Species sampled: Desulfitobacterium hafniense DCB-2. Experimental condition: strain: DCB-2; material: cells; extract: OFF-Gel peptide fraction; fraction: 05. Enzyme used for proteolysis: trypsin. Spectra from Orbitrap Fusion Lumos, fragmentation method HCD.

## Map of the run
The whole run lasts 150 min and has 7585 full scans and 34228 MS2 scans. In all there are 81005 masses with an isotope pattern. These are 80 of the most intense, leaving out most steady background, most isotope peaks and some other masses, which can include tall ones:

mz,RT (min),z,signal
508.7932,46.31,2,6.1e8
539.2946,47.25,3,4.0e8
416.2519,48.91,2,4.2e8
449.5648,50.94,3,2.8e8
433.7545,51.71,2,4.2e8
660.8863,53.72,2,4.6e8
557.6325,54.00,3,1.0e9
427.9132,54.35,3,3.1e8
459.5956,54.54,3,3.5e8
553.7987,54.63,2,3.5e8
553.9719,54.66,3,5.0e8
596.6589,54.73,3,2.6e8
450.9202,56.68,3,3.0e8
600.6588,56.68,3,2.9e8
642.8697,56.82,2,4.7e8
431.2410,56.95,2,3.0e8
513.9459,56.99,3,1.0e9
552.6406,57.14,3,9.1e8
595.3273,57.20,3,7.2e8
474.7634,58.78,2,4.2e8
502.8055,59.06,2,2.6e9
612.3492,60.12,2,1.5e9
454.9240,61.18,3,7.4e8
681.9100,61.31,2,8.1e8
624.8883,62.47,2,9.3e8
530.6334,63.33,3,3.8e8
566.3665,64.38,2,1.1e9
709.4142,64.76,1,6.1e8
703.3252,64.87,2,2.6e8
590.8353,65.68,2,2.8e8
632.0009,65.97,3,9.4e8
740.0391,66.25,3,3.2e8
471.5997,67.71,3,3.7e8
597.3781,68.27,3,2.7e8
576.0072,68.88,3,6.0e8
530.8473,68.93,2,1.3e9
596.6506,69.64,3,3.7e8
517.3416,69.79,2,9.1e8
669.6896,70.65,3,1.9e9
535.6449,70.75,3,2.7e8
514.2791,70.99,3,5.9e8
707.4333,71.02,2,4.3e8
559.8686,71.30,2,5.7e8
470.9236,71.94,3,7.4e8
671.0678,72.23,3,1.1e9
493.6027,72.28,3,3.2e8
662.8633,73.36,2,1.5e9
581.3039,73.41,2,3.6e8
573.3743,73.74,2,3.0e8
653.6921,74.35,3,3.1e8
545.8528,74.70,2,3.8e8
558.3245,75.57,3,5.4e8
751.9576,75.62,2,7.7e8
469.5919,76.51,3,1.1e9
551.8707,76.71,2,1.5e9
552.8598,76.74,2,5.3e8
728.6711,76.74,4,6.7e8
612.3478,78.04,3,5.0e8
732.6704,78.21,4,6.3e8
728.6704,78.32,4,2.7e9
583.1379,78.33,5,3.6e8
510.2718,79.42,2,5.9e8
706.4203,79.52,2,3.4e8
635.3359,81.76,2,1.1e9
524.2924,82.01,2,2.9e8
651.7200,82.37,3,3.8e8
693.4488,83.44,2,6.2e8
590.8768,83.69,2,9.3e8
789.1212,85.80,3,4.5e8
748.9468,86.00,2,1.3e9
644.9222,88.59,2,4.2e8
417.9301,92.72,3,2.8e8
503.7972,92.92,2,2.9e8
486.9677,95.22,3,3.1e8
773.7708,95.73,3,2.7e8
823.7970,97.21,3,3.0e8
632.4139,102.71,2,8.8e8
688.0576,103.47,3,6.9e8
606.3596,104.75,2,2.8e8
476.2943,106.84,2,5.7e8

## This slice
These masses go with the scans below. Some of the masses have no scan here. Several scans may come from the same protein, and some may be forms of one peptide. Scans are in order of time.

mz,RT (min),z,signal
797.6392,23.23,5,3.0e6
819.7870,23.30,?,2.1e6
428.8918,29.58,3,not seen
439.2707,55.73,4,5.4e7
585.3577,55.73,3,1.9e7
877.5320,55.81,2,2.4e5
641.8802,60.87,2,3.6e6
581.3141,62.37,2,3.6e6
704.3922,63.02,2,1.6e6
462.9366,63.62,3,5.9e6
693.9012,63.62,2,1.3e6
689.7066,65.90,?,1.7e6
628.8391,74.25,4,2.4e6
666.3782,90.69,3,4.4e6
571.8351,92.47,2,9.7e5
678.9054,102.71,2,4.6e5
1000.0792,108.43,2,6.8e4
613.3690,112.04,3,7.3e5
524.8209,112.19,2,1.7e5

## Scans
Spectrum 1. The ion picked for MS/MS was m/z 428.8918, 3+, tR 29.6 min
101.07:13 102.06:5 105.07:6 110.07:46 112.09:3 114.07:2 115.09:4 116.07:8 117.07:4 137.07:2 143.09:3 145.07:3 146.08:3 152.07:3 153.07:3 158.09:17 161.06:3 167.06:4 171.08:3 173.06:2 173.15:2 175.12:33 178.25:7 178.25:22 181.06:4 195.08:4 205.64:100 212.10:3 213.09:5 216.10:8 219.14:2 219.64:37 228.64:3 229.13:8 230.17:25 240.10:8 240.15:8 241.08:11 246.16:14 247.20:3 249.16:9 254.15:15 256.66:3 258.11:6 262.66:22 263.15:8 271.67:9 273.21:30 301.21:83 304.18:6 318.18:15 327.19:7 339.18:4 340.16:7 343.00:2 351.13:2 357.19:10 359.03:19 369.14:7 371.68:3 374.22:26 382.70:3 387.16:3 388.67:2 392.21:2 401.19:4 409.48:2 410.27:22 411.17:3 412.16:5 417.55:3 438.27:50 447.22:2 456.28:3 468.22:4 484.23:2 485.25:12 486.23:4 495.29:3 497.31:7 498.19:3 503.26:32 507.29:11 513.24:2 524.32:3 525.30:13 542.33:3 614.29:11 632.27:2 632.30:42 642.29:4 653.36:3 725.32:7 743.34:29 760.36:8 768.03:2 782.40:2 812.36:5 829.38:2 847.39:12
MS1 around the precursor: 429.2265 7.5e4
Assignment: [+229.1629]-AHSQEEQAR, 99%
Peak annotations: y1 (175.12), y2 (246.16), y3 (374.22), y4 (503.26), y5 (632.30), y6 (760.36), y7 (847.39), b1 (301.21), b2 (438.27), b2++ (219.64), b3 (525.30), b3++ (263.15), b4 (653.36), b4++ (327.19), b5 (782.40), y1-NH3 (158.09), y2-NH3 (229.13), y3-NH3 (357.19), y4-H2O (485.25), y4-NH3 (486.23), y5-H2O (614.29), y6-NH3 (743.34), y6-H2O++ (371.68), y7-H2O (829.38), b3-H2O (507.29), b3-H2O++ (254.15), b4-H2O++ (318.18), b5-H2O++ (382.70), b6-H2O++ (447.22), a1 (273.21), a2 (410.27), a3 (497.31), SQ internal (216.10), QE-H2O internal (240.10), QE internal (258.11), QEE-H2O internal (369.14), QEE internal (387.16), immonium Q (101.07), immonium E (102.06), immonium H (110.07), immonium R-NH3 (112.09), tag ion (230.17)

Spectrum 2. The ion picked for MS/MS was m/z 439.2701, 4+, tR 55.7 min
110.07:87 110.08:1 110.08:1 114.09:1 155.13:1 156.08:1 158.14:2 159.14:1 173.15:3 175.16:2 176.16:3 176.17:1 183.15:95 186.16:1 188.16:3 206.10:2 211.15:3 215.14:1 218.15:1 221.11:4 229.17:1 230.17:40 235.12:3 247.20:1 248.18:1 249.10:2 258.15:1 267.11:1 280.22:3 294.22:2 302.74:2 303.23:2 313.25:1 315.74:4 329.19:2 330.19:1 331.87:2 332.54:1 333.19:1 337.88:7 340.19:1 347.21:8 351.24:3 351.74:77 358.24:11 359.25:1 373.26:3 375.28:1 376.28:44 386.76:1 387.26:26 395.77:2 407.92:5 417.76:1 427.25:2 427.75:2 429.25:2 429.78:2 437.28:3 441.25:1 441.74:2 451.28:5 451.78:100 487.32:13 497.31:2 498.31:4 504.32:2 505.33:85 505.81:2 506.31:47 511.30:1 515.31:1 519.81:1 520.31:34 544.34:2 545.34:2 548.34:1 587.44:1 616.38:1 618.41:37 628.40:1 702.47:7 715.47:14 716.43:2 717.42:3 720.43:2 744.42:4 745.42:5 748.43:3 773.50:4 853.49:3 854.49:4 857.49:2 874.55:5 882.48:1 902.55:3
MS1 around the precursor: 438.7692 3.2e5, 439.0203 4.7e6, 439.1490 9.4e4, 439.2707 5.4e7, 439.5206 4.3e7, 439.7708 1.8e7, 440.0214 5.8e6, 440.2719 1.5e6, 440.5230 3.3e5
Assignment: [+229.1629]-K[+229.1629]DAEHPIEK[+229.1629], 99%
Peak annotations: y1 (376.28), y2 (505.33), y3 (618.41), y4 (715.47), y4++ (358.24), b1 (587.44), b1++ (294.22), b2 (702.47), b2++ (351.74), b3 (773.50), b3++ (387.26), b4 (902.55), b4++ (451.78), b5++ (520.31), b5+++ (347.21), y1-NH3 (359.25), y2-H2O (487.32), y5-H2O++ (417.76), b5-H2O++ (511.30), b7-H2O++ (616.38), a4 (874.55), PI-CO internal (183.15), PI internal (211.15), HP internal (235.12), EH-H2O internal (249.10), EH internal (267.11), PIE internal (340.19), immonium H (110.07), tag ion (230.17)

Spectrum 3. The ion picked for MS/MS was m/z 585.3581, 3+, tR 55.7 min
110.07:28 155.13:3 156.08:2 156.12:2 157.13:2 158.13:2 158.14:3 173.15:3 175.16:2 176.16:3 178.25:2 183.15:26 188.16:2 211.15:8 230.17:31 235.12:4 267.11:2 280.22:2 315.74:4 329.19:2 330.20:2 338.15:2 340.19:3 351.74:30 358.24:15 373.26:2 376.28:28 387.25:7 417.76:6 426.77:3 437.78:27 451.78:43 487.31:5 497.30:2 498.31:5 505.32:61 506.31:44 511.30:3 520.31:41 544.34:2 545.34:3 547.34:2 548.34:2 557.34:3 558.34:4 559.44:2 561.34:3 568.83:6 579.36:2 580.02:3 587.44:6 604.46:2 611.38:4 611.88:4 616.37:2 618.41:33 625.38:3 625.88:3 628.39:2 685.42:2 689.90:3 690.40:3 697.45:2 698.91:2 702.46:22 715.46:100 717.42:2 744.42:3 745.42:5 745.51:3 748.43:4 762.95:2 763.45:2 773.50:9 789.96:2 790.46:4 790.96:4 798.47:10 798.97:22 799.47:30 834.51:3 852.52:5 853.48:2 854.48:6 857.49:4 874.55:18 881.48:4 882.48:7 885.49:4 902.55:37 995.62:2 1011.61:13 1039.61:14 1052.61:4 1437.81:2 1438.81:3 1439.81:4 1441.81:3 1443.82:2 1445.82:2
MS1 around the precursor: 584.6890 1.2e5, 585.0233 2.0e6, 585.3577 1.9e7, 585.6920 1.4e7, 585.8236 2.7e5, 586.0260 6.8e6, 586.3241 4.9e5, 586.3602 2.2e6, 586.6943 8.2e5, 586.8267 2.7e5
Same neutral mass as scan 2, in a different charge state and at about the same time. Recurring here: scan 2's b4, b4++, b5++, y1, y2, y3, y4 and y4++.
Assignment: [+229.1629]-K[+229.1629]DAEHPIEK[+229.1629], 99%
Peak annotations: y1 (376.28), y2 (505.32), y3 (618.41), y4 (715.46), y4++ (358.24), y5 (852.52), y5++ (426.77), y7 (1052.61), b1 (587.44), b2 (702.46), b2++ (351.74), b3 (773.50), b3++ (387.25), b4 (902.55), b4++ (451.78), b5 (1039.61), b5++ (520.31), b6++ (568.83), b7++ (625.38), b8++ (689.90), y2-H2O (487.31), y4-H2O (697.45), y5-H2O (834.51), y5-H2O++ (417.76), b5-H2O++ (511.30), b7-H2O++ (616.37), a1 (559.44), a3 (745.51), a4 (874.55), a5 (1011.61), precursor-H2O+++ (579.36), PI-CO internal (183.15), PI internal (211.15), HP internal (235.12), EH internal (267.11), AEH internal (338.15), PIE internal (340.19), immonium H (110.07), tag ion (230.17), b7++ isotope (625.88), b8++ isotope (690.40)

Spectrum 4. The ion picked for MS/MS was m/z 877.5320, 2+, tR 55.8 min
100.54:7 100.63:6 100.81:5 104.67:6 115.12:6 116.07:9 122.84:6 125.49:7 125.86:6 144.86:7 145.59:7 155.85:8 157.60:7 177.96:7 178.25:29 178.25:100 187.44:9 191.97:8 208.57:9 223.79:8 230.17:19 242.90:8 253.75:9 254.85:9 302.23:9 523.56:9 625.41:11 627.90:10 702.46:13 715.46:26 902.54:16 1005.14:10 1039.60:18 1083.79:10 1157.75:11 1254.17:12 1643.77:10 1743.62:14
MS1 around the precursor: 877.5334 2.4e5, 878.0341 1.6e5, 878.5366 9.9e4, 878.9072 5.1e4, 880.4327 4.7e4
Same neutral mass as scan 2, at another charge and at about the same time. The peaks in common include scan 2's b2, b4 and y4.
Assignment: [+229.1629]-K[+229.1629]DAEHPIEK[+229.1629], 90%
Peak annotations: y4 (715.46), b2 (702.46), b4 (902.54), b5 (1039.60), tag ion (230.17)

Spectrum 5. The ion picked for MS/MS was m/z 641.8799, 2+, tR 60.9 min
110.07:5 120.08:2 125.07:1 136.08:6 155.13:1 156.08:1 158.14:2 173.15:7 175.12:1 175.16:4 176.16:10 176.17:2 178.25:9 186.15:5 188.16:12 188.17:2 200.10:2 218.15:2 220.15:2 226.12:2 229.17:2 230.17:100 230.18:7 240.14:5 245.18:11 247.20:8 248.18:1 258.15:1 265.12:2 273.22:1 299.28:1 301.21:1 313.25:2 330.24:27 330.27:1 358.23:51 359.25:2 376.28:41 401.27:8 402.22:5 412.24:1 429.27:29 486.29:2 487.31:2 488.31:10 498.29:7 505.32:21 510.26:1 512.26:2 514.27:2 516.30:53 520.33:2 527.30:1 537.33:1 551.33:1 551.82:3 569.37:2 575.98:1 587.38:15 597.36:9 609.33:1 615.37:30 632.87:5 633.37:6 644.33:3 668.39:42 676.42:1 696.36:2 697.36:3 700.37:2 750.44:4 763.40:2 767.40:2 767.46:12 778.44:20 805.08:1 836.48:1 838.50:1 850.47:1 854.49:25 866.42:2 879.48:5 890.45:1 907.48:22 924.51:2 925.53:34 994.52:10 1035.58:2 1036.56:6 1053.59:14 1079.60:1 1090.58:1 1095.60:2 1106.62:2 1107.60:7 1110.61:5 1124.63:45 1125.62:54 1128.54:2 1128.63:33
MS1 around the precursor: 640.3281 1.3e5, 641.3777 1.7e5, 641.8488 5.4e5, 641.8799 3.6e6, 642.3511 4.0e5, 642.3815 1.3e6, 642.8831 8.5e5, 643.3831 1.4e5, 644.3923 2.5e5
Assignment: [+229.1629]-QASVYEK[+229.1629], 99%
Peak annotations: y1 (376.28), y2 (505.32), y3 (668.39), y4 (767.46), y5 (854.49), y6 (925.53), b1 (358.23), b2 (429.27), b3 (516.30), b4 (615.37), b5 (778.44), b6 (907.48), y1-NH3 (359.25), y2-H2O (487.31), y5-H2O (836.48), b2-NH3 (412.24), b3-H2O (498.29), b4-H2O (597.36), b6-NH3 (890.45), a1 (330.24), a2 (401.27), a3 (488.31), a4 (587.38), a5 (750.44), a6 (879.48), precursor-H2O++ (632.87), precursor-NH3++ (633.37), ASV-H2O internal (240.14), ASV internal (258.15), immonium Y (136.08), tag ion (230.17)

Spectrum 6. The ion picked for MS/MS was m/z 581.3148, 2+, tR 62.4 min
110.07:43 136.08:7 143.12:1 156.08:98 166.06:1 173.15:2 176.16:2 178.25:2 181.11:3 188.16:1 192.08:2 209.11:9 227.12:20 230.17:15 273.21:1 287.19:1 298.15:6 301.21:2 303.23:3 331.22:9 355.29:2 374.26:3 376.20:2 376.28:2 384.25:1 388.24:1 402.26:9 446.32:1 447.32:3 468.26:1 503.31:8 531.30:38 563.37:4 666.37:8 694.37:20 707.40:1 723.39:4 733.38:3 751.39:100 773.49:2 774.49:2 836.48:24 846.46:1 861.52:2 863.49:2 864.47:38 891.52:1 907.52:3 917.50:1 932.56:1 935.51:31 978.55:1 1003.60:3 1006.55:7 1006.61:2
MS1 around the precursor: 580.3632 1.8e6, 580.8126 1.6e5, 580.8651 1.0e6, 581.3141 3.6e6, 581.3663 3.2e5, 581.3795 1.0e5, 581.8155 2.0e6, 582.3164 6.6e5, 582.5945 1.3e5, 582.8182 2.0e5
Assignment: [+229.1629]-TAEYGIAAH, 99%
Peak annotations: y1 (156.08), y2 (227.12), y3 (298.15), y5 (468.26), b1 (331.22), b2 (402.26), b3 (531.30), b4 (694.37), b5 (751.39), b6 (864.47), b7 (935.51), b8 (1006.55), y2-H2O (209.11), b2-H2O (384.25), b5-H2O (733.38), b6-H2O (846.46), b7-H2O (917.50), a1 (303.23), a2 (374.26), a3 (503.31), a4 (666.37), a5 (723.39), a6 (836.48), a7 (907.52), a8 (978.55), immonium H (110.07), immonium Y (136.08), tag ion (230.17)

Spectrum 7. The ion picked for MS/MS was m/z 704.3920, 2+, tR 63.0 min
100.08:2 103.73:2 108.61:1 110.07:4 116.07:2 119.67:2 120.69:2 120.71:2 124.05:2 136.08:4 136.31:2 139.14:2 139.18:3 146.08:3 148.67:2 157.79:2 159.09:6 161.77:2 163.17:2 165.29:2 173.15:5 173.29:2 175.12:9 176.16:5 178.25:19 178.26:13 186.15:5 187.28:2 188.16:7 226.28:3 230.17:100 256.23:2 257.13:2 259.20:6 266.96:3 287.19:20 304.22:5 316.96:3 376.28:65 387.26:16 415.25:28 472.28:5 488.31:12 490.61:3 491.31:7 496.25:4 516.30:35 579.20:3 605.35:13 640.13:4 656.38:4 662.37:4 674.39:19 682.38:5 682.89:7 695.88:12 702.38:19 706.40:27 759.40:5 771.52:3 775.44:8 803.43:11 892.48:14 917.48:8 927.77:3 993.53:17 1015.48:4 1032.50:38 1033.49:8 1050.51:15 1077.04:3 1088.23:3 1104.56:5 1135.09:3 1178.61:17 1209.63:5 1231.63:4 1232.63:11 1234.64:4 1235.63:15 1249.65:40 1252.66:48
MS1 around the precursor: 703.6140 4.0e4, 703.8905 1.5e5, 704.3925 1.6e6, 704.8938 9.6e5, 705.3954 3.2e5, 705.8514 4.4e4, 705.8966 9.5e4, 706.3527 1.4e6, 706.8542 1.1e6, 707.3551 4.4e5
Assignment: [+229.1629]-GQTWTNDK[+229.1629], 99%
Peak annotations: y1 (376.28), y2 (491.31), y3 (605.35), y4 (706.40), y5 (892.48), y6 (993.53), b1 (287.19), b2 (415.25), b3 (516.30), b4 (702.38), b5 (803.43), b6 (917.48), b7 (1032.50), y7-NH3 (1104.56), b7-NH3 (1015.48), a1 (259.20), a2 (387.26), a3 (488.31), a4 (674.39), a5 (775.44), precursor-NH3++ (695.88), immonium W (159.09), tag ion (230.17)

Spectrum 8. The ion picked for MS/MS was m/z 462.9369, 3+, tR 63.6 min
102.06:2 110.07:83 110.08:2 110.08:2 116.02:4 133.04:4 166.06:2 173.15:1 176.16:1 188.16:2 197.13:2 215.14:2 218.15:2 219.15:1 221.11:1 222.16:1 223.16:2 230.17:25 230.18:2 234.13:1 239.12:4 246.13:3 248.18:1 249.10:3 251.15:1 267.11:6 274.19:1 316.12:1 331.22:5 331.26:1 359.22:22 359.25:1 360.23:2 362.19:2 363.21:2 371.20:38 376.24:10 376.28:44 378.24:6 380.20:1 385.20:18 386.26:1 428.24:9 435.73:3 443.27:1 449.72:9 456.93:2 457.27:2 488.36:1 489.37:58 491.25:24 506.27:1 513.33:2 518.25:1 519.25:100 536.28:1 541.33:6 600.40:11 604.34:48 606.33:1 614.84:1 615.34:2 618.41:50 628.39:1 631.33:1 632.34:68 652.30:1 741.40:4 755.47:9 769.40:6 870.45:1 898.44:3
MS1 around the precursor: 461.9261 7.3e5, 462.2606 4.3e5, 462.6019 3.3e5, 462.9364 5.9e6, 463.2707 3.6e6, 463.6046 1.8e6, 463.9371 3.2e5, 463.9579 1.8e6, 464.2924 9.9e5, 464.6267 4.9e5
Assignment: [+229.1629]-EC[+57.0215]LHELK[+229.1629], 99%
Peak annotations: y1 (376.28), y2 (489.37), y3 (618.41), y4 (755.47), y4++ (378.24), b1 (359.22), b2 (519.25), b3 (632.34), b4 (769.40), b4++ (385.20), b5 (898.44), b5++ (449.72), b6++ (506.27), y1-NH3 (359.25), y3-H2O (600.40), a1 (331.22), a2 (491.25), a3 (604.34), a4 (741.40), a5 (870.45), precursor-H2O+++ (456.93), LH-CO internal (223.16), HE-CO internal (239.12), HE-H2O internal (249.10), LH internal (251.15), HE internal (267.11), LHE-H2O internal (362.19), LHE internal (380.20), immonium E (102.06), immonium H (110.07), immonium C(cam) (133.04), tag ion (230.17), precursor-H2O+++ isotope (457.27)

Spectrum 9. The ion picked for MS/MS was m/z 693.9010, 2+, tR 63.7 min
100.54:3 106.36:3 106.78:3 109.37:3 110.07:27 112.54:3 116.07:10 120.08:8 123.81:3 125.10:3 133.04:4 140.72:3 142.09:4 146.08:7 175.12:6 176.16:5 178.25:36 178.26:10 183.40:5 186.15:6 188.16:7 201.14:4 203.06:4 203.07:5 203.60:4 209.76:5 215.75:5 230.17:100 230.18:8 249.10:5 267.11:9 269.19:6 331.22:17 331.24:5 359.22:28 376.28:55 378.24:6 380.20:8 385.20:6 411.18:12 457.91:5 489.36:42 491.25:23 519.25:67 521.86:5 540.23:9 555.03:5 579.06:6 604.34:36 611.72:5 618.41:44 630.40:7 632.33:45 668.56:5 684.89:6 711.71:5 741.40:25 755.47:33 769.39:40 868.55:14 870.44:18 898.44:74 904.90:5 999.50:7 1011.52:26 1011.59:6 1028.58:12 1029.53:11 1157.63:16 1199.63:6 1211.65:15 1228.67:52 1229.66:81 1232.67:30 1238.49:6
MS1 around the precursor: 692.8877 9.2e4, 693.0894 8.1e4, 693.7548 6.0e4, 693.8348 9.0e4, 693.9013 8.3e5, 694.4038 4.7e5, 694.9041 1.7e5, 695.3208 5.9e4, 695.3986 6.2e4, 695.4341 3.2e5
The same neutral mass as scan 8, in a different charge state and at about the same time. The peaks in common include scan 8's b4, b4++, b5, y1, y2, y3, y4 and y4++.
Assignment: [+229.1629]-EC[+57.0215]LHELK[+229.1629], 99%
Peak annotations: y1 (376.28), y2 (489.36), y3 (618.41), y4 (755.47), y4++ (378.24), y5 (868.55), y6 (1028.58), b1 (359.22), b2 (519.25), b3 (632.33), b4 (769.39), b4++ (385.20), b5 (898.44), b6 (1011.52), a1 (331.22), a2 (491.25), a3 (604.34), a4 (741.40), a5 (870.44), precursor-H2O++ (684.89), HE-H2O internal (249.10), HE internal (267.11), LHE internal (380.20), C[+57.0215]LH internal (411.18), C[+57.0215]LHE internal (540.23), immonium H (110.07), immonium C(cam) (133.04), tag ion (230.17)

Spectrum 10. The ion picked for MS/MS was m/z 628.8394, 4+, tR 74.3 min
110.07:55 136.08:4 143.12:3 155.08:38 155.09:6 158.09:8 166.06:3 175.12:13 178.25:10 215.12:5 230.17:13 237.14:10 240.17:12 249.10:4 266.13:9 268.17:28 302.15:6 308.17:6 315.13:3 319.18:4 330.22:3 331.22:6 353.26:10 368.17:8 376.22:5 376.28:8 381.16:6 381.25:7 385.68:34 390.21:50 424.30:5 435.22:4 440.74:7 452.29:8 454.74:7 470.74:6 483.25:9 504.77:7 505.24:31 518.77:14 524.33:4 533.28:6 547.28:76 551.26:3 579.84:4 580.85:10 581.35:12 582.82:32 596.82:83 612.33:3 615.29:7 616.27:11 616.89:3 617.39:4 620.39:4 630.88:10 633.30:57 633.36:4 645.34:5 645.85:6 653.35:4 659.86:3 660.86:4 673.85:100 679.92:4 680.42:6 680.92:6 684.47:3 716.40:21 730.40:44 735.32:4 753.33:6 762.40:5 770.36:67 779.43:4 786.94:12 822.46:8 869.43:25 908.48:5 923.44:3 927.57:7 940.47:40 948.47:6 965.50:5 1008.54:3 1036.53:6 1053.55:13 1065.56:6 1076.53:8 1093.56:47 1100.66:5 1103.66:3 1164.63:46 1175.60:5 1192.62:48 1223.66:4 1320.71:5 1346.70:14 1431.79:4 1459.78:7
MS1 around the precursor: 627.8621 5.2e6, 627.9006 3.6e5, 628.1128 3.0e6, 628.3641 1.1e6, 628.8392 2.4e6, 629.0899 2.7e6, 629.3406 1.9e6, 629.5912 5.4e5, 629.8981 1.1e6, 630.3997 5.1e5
Assignment: [+229.1629]-RTYEEGAGVPGLIAVHQDASGR, 99%
Peak annotations: y1 (175.12), y3 (319.18), y4 (390.21), y5 (505.24), y6 (633.30), y7 (770.36), y7++ (385.68), y8 (869.43), y8++ (435.22), y9 (940.47), y9++ (470.74), y10 (1053.55), y12 (1223.66), y12++ (612.33), y13 (1320.71), y13++ (660.86), b4 (779.43), b5 (908.48), b5++ (454.74), b6 (965.50), b6++ (483.25), b7 (1036.53), b7++ (518.77), b8 (1093.56), b8++ (547.28), b9 (1192.62), b9++ (596.82), b10++ (645.34), b11 (1346.70), b11++ (673.85), b12 (1459.78), b12++ (730.40), b13++ (786.94), b14++ (822.46), y1-NH3 (158.09), y2-NH3 (215.12), y3-NH3 (302.15), y6-H2O (615.29), y6-NH3 (616.27), y7-NH3 (753.33), y9-NH3 (923.44), b3-NH3 (633.36), b4-NH3 (762.40), b6-NH3 (948.47), b8-NH3 (1076.53), b9-NH3 (1175.60), a7 (1008.54), a8 (1065.56), a9 (1164.63), a12 (1431.79), PG internal (155.08), VH internal (237.14), HQ internal (266.13), PGL internal (268.17), AVH internal (308.17), QDA internal (315.13), HQD internal (381.16), PGLI internal (381.25), PGLIA internal (452.29), immonium H (110.07), immonium Y (136.08), tag ion (230.17), b10++ isotope (645.85)

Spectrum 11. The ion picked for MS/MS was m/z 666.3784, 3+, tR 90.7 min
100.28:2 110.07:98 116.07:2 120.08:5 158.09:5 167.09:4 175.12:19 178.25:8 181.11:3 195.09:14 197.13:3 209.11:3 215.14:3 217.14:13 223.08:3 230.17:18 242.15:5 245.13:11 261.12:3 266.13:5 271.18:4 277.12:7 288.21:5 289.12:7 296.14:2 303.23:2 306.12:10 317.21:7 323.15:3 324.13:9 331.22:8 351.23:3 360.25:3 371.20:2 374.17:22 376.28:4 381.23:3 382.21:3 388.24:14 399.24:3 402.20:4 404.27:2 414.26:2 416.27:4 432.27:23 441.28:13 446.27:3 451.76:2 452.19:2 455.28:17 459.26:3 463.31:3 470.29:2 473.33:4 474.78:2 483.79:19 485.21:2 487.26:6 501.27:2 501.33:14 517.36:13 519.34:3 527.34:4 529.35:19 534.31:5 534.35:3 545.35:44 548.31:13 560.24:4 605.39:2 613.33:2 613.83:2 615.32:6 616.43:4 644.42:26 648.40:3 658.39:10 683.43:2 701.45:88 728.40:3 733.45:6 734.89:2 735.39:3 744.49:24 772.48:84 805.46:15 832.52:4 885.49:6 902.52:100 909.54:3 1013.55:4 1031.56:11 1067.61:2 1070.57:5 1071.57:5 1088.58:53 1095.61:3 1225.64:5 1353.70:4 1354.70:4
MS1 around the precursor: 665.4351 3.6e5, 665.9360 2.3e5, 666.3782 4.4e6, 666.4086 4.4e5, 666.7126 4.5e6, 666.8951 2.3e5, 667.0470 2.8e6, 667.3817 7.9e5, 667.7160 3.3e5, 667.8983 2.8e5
Assignment: [+229.1629]-TTLVGAHGEPFEIQIR, 99%
Peak annotations: y1 (175.12), y2 (288.21), y3 (416.27), y4 (529.35), y5 (658.39), y6 (805.46), y7 (902.52), y7++ (451.76), y8 (1031.56), y9 (1088.58), y10 (1225.64), y10++ (613.33), y12 (1353.70), b1 (331.22), b2 (432.27), b3 (545.35), b4 (644.42), b5 (701.45), b6 (772.48), b7 (909.54), b7++ (455.28), b8++ (483.79), b9 (1095.61), b9++ (548.31), b12++ (734.89), y1-NH3 (158.09), y2-NH3 (271.18), y3-NH3 (399.24), y7-NH3 (885.49), y8-H2O (1013.55), y9-H2O (1070.57), b2-H2O (414.26), b3-H2O (527.34), b5-H2O (683.43), b7-H2O++ (446.27), b8-H2O++ (474.78), a1 (303.23), a2 (404.27), a3 (517.36), a4 (616.43), a6 (744.49), a9 (1067.61), HG-CO internal (167.09), AH-CO internal (181.11), HG internal (195.09), TL-H2O internal (197.13), AH internal (209.11), TL internal (215.14), PF-CO internal (217.14), IQ internal (242.15), PF internal (245.13), GAH internal (266.13), FE internal (277.12), HGE-H2O internal (306.12), GAHG internal (323.15), HGE internal (324.13), EIQ internal (371.20), EPF internal (374.17), PFEI internal (487.26), PFEIQ internal (615.32), PFEIQI internal (728.40), immonium H (110.07), immonium F (120.08), tag ion (230.17), y10++ isotope (613.83), b12++ isotope (735.39), y9-H2O isotope (1071.57), y12 isotope (1354.70)

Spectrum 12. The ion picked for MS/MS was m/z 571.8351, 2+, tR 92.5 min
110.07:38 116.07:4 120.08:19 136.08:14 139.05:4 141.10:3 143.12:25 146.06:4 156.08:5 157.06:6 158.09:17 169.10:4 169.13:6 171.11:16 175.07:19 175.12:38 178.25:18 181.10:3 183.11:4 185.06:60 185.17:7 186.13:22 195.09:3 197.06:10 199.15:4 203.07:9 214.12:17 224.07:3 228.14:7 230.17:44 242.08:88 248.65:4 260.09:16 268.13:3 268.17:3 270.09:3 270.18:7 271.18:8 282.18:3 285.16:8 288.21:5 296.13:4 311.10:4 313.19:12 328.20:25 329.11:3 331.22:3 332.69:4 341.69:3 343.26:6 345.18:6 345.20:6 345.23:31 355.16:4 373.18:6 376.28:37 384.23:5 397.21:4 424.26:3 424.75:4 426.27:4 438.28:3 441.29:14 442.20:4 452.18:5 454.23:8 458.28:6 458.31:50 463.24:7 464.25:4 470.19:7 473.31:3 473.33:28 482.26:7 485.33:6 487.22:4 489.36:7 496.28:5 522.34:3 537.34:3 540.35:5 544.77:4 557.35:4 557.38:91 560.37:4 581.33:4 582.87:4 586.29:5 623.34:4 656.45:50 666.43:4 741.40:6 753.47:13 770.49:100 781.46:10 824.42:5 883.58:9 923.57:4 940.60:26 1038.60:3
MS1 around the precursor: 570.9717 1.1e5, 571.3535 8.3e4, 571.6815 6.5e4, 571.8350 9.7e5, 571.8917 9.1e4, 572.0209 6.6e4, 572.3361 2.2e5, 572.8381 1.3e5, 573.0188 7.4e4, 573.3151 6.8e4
Assignment: DSGLNVVIGLR, 99%
Peak annotations: y1 (175.12), y2 (288.21), y3 (345.23), y4 (458.31), y5 (557.38), y6 (656.45), y7 (770.49), y8 (883.58), y9 (940.60), b2 (203.07), b3 (260.09), b4 (373.18), b5 (487.22), b6 (586.29), y1-NH3 (158.09), y2-NH3 (271.18), y3-NH3 (328.20), y4-NH3 (441.29), y5-NH3 (540.35), y7-NH3 (753.47), y9-NH3 (923.57), b2-H2O (185.06), b3-H2O (242.08), b4-H2O (355.16), b5-NH3 (470.19), a2 (175.07), a4 (345.18), GL-CO internal (143.12), GL internal (171.11), NV-CO internal (186.13), VV internal (199.15), NV internal (214.12), LN internal (228.14), VIG internal (270.18), GLN internal (285.16), NVV internal (313.19), GLNV internal (384.23), LNVV internal (426.27)

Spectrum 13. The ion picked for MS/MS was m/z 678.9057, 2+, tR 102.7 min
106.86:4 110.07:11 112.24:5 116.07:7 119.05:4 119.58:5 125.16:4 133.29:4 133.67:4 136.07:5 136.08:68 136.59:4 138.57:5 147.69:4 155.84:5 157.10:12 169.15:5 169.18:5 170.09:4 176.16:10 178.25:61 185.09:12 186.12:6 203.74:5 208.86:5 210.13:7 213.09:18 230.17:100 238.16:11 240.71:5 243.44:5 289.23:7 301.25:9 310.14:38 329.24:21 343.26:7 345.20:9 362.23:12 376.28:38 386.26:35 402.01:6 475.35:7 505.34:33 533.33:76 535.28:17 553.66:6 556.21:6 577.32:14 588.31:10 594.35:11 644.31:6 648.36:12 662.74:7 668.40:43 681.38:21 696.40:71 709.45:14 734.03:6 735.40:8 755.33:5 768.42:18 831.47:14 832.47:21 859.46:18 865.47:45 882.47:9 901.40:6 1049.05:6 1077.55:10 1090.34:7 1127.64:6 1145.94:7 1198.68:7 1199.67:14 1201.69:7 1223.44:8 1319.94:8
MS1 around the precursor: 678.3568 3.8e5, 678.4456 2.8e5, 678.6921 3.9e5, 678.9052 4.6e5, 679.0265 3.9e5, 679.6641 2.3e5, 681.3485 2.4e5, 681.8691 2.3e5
Assignment: [+229.1629]-DW[+3.9949]LSFVK[+229.1629], 40% or none of these, 60%
Peak annotations: y1 (376.28), y2 (475.35), y4 (709.45), b1 (345.20), b2 (535.28), b3 (648.36), b4 (735.40), b5 (882.47), tag ion (230.17)

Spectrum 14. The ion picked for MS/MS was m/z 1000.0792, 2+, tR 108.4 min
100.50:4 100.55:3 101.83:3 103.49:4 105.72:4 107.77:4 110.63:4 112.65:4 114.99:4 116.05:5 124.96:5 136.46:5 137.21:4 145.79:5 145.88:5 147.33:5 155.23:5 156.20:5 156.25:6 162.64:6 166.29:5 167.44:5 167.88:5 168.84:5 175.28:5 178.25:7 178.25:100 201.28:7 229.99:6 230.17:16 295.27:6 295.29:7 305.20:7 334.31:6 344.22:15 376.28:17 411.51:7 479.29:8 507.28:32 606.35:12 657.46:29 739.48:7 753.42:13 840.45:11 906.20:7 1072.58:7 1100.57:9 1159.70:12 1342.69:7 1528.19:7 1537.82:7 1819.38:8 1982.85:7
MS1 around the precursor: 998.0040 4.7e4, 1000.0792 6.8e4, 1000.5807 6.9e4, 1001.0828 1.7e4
Assignment: [+229.1629]-NYVFSPYLEPAIK[+229.1629], 99%
Peak annotations: y1 (376.28), y4 (657.46), y8 (1159.70), b1 (344.22), b2 (507.28), b3 (606.35), b4 (753.42), b5 (840.45), b7 (1100.57), b9 (1342.69), a2 (479.29), a7 (1072.58), tag ion (230.17)

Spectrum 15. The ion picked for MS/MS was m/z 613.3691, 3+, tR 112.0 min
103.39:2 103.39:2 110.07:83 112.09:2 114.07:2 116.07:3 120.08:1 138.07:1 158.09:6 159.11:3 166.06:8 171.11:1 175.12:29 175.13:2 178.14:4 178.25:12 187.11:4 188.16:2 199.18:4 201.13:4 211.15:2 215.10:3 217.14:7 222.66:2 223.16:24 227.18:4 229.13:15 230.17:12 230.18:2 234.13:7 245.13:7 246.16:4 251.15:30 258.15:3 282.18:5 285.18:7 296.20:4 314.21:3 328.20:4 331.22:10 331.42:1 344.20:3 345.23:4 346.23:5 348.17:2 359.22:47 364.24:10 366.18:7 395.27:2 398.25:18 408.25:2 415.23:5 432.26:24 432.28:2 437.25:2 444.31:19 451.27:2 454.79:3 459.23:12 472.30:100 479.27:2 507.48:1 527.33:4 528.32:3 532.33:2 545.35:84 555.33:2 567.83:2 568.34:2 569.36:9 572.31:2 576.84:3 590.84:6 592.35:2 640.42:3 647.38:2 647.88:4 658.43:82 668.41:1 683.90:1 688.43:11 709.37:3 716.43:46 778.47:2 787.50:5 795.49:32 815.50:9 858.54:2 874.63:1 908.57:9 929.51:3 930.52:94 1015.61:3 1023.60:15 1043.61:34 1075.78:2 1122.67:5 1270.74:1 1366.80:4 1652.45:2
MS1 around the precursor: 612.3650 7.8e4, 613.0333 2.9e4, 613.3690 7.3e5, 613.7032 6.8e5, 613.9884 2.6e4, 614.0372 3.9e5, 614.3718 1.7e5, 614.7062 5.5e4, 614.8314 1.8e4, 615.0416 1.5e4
Assignment: [+229.1629]-EIPFVDLHIISVAR, 99%
Peak annotations: y1 (175.12), y2 (246.16), y3 (345.23), y4 (432.26), y5 (545.35), y6 (658.43), y7 (795.49), y7++ (398.25), y8 (908.57), y8++ (454.79), y9 (1023.60), y10 (1122.67), y12 (1366.80), y12++ (683.90), b1 (359.22), b2 (472.30), b3 (569.36), b4 (716.43), b5 (815.50), b6 (930.52), b7 (1043.61), b8++ (590.84), b9++ (647.38), y1-NH3 (158.09), y2-NH3 (229.13), y3-NH3 (328.20), y4-NH3 (415.23), y5-H2O (527.33), y5-NH3 (528.32), y6-H2O (640.42), y7-NH3 (778.47), a1 (331.22), a2 (444.31), a4 (688.43), a5 (787.50), a7 (1015.61), SV-CO internal (159.11), VA internal (171.11), SV internal (187.11), II-CO internal (199.18), IS internal (201.13), IP internal (211.15), VD internal (215.10), PF-CO internal (217.14), LH-CO internal (223.16), II internal (227.18), PF internal (245.13), LH internal (251.15), SVA internal (258.15), IIS-H2O internal (296.20), IIS internal (314.21), PFV internal (344.20), LHI internal (364.24), DLH internal (366.18), HIIS internal (451.27), PFVD internal (459.23), DLHI internal (479.27), PFVDL internal (572.31), PFVDLH internal (709.37), immonium H (110.07), immonium R-NH3 (112.09), immonium F (120.08), tag ion (230.17)

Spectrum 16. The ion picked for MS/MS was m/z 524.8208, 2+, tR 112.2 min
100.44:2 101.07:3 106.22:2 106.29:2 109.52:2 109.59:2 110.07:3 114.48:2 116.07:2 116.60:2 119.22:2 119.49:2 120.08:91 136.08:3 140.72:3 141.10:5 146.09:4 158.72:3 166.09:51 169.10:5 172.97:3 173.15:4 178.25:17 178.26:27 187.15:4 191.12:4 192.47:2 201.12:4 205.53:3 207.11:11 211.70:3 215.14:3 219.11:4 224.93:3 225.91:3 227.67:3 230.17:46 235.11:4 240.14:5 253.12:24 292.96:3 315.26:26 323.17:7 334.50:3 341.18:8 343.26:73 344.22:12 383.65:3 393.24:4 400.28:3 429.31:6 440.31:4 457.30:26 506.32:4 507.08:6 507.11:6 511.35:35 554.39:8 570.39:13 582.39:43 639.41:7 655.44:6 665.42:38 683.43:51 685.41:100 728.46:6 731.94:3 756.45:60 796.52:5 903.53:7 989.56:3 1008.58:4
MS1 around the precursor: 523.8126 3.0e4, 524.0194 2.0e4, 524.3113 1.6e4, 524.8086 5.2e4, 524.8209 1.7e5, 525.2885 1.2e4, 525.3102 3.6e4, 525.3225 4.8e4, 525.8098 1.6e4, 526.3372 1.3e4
Assignment: [+229.1629]-IPAATLSF, 99%
Peak annotations: y1 (166.09), y2 (253.12), b1 (343.26), b2 (440.31), b3 (511.35), b4 (582.39), b5 (683.43), b6 (796.52), y2-H2O (235.11), b5-H2O (665.42), a1 (315.26), a4 (554.39), a5 (655.44), PA-CO internal (141.10), PA internal (169.10), TL-CO internal (187.15), LS internal (201.12), TL internal (215.14), PAA internal (240.14), PAAT internal (341.18), immonium F (120.08), tag ion (230.17)

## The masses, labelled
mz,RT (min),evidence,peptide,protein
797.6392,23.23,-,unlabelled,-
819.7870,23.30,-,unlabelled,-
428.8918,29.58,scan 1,[+229.1629]-AHSQEEQAR,GTP diphosphokinase (B8FQT9)
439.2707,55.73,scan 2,[+229.1629]-K[+229.1629]DAEHPIEK[+229.1629],ilvC
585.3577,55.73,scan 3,[+229.1629]-K[+229.1629]DAEHPIEK[+229.1629],ilvC
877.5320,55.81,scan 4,[+229.1629]-K[+229.1629]DAEHPIEK[+229.1629],ilvC
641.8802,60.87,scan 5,[+229.1629]-QASVYEK[+229.1629],ilvC
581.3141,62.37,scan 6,[+229.1629]-TAEYGIAAH,GTP diphosphokinase (B8FQT9)
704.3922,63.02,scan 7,[+229.1629]-GQTWTNDK[+229.1629],Acetamidase/Formamidase (B8FSX8)
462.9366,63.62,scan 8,[+229.1629]-EC[+57.0215]LHELK[+229.1629],ilvC
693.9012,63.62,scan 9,[+229.1629]-EC[+57.0215]LHELK[+229.1629],ilvC
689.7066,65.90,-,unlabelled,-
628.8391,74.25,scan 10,[+229.1629]-RTYEEGAGVPGLIAVHQDASGR,ilvC
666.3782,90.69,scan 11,[+229.1629]-TTLVGAHGEPFEIQIR,GTP diphosphokinase (B8FQT9)
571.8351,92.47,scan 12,DSGLNVVIGLR,ilvC
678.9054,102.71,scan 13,[+229.1629]-DW[+3.9949]LSFVK[+229.1629] (only a guess),"GTP diphosphokinase (B8FQT9), if the peptide is right"
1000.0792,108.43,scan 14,[+229.1629]-NYVFSPYLEPAIK[+229.1629],Acetamidase/Formamidase (B8FSX8)
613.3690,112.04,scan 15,[+229.1629]-EIPFVDLHIISVAR,UspA domain protein (B8G108)
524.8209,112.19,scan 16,[+229.1629]-IPAATLSF,"Molybdenum ABC transporter, periplasmic molybdate-binding protein (B8FSP8)"

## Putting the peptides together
- Scans 1, 6 and 11: 3 peptides of GTP diphosphokinase (Dhaf_3609, B8FQT9). These scans cover residues 306-321, 328-336 and 624-632 of its 726 residues. Scan 13 may belong here too.
- Scans 2, 3, 4, 5, 8, 9, 10 and 12: 5 peptides of Ketol-acid reductoisomerase (NADP(+)) (ilvC, B8FU98). These scans cover residues 38-48, 86-92, 139-160, 227-233 and 308-316 of its 333 residues.
- Scans 7 and 14: 2 peptides of Acetamidase/Formamidase (Dhaf_3981, B8FSX8). These scans cover residues 12-24 and 129-136 of its 311 residues.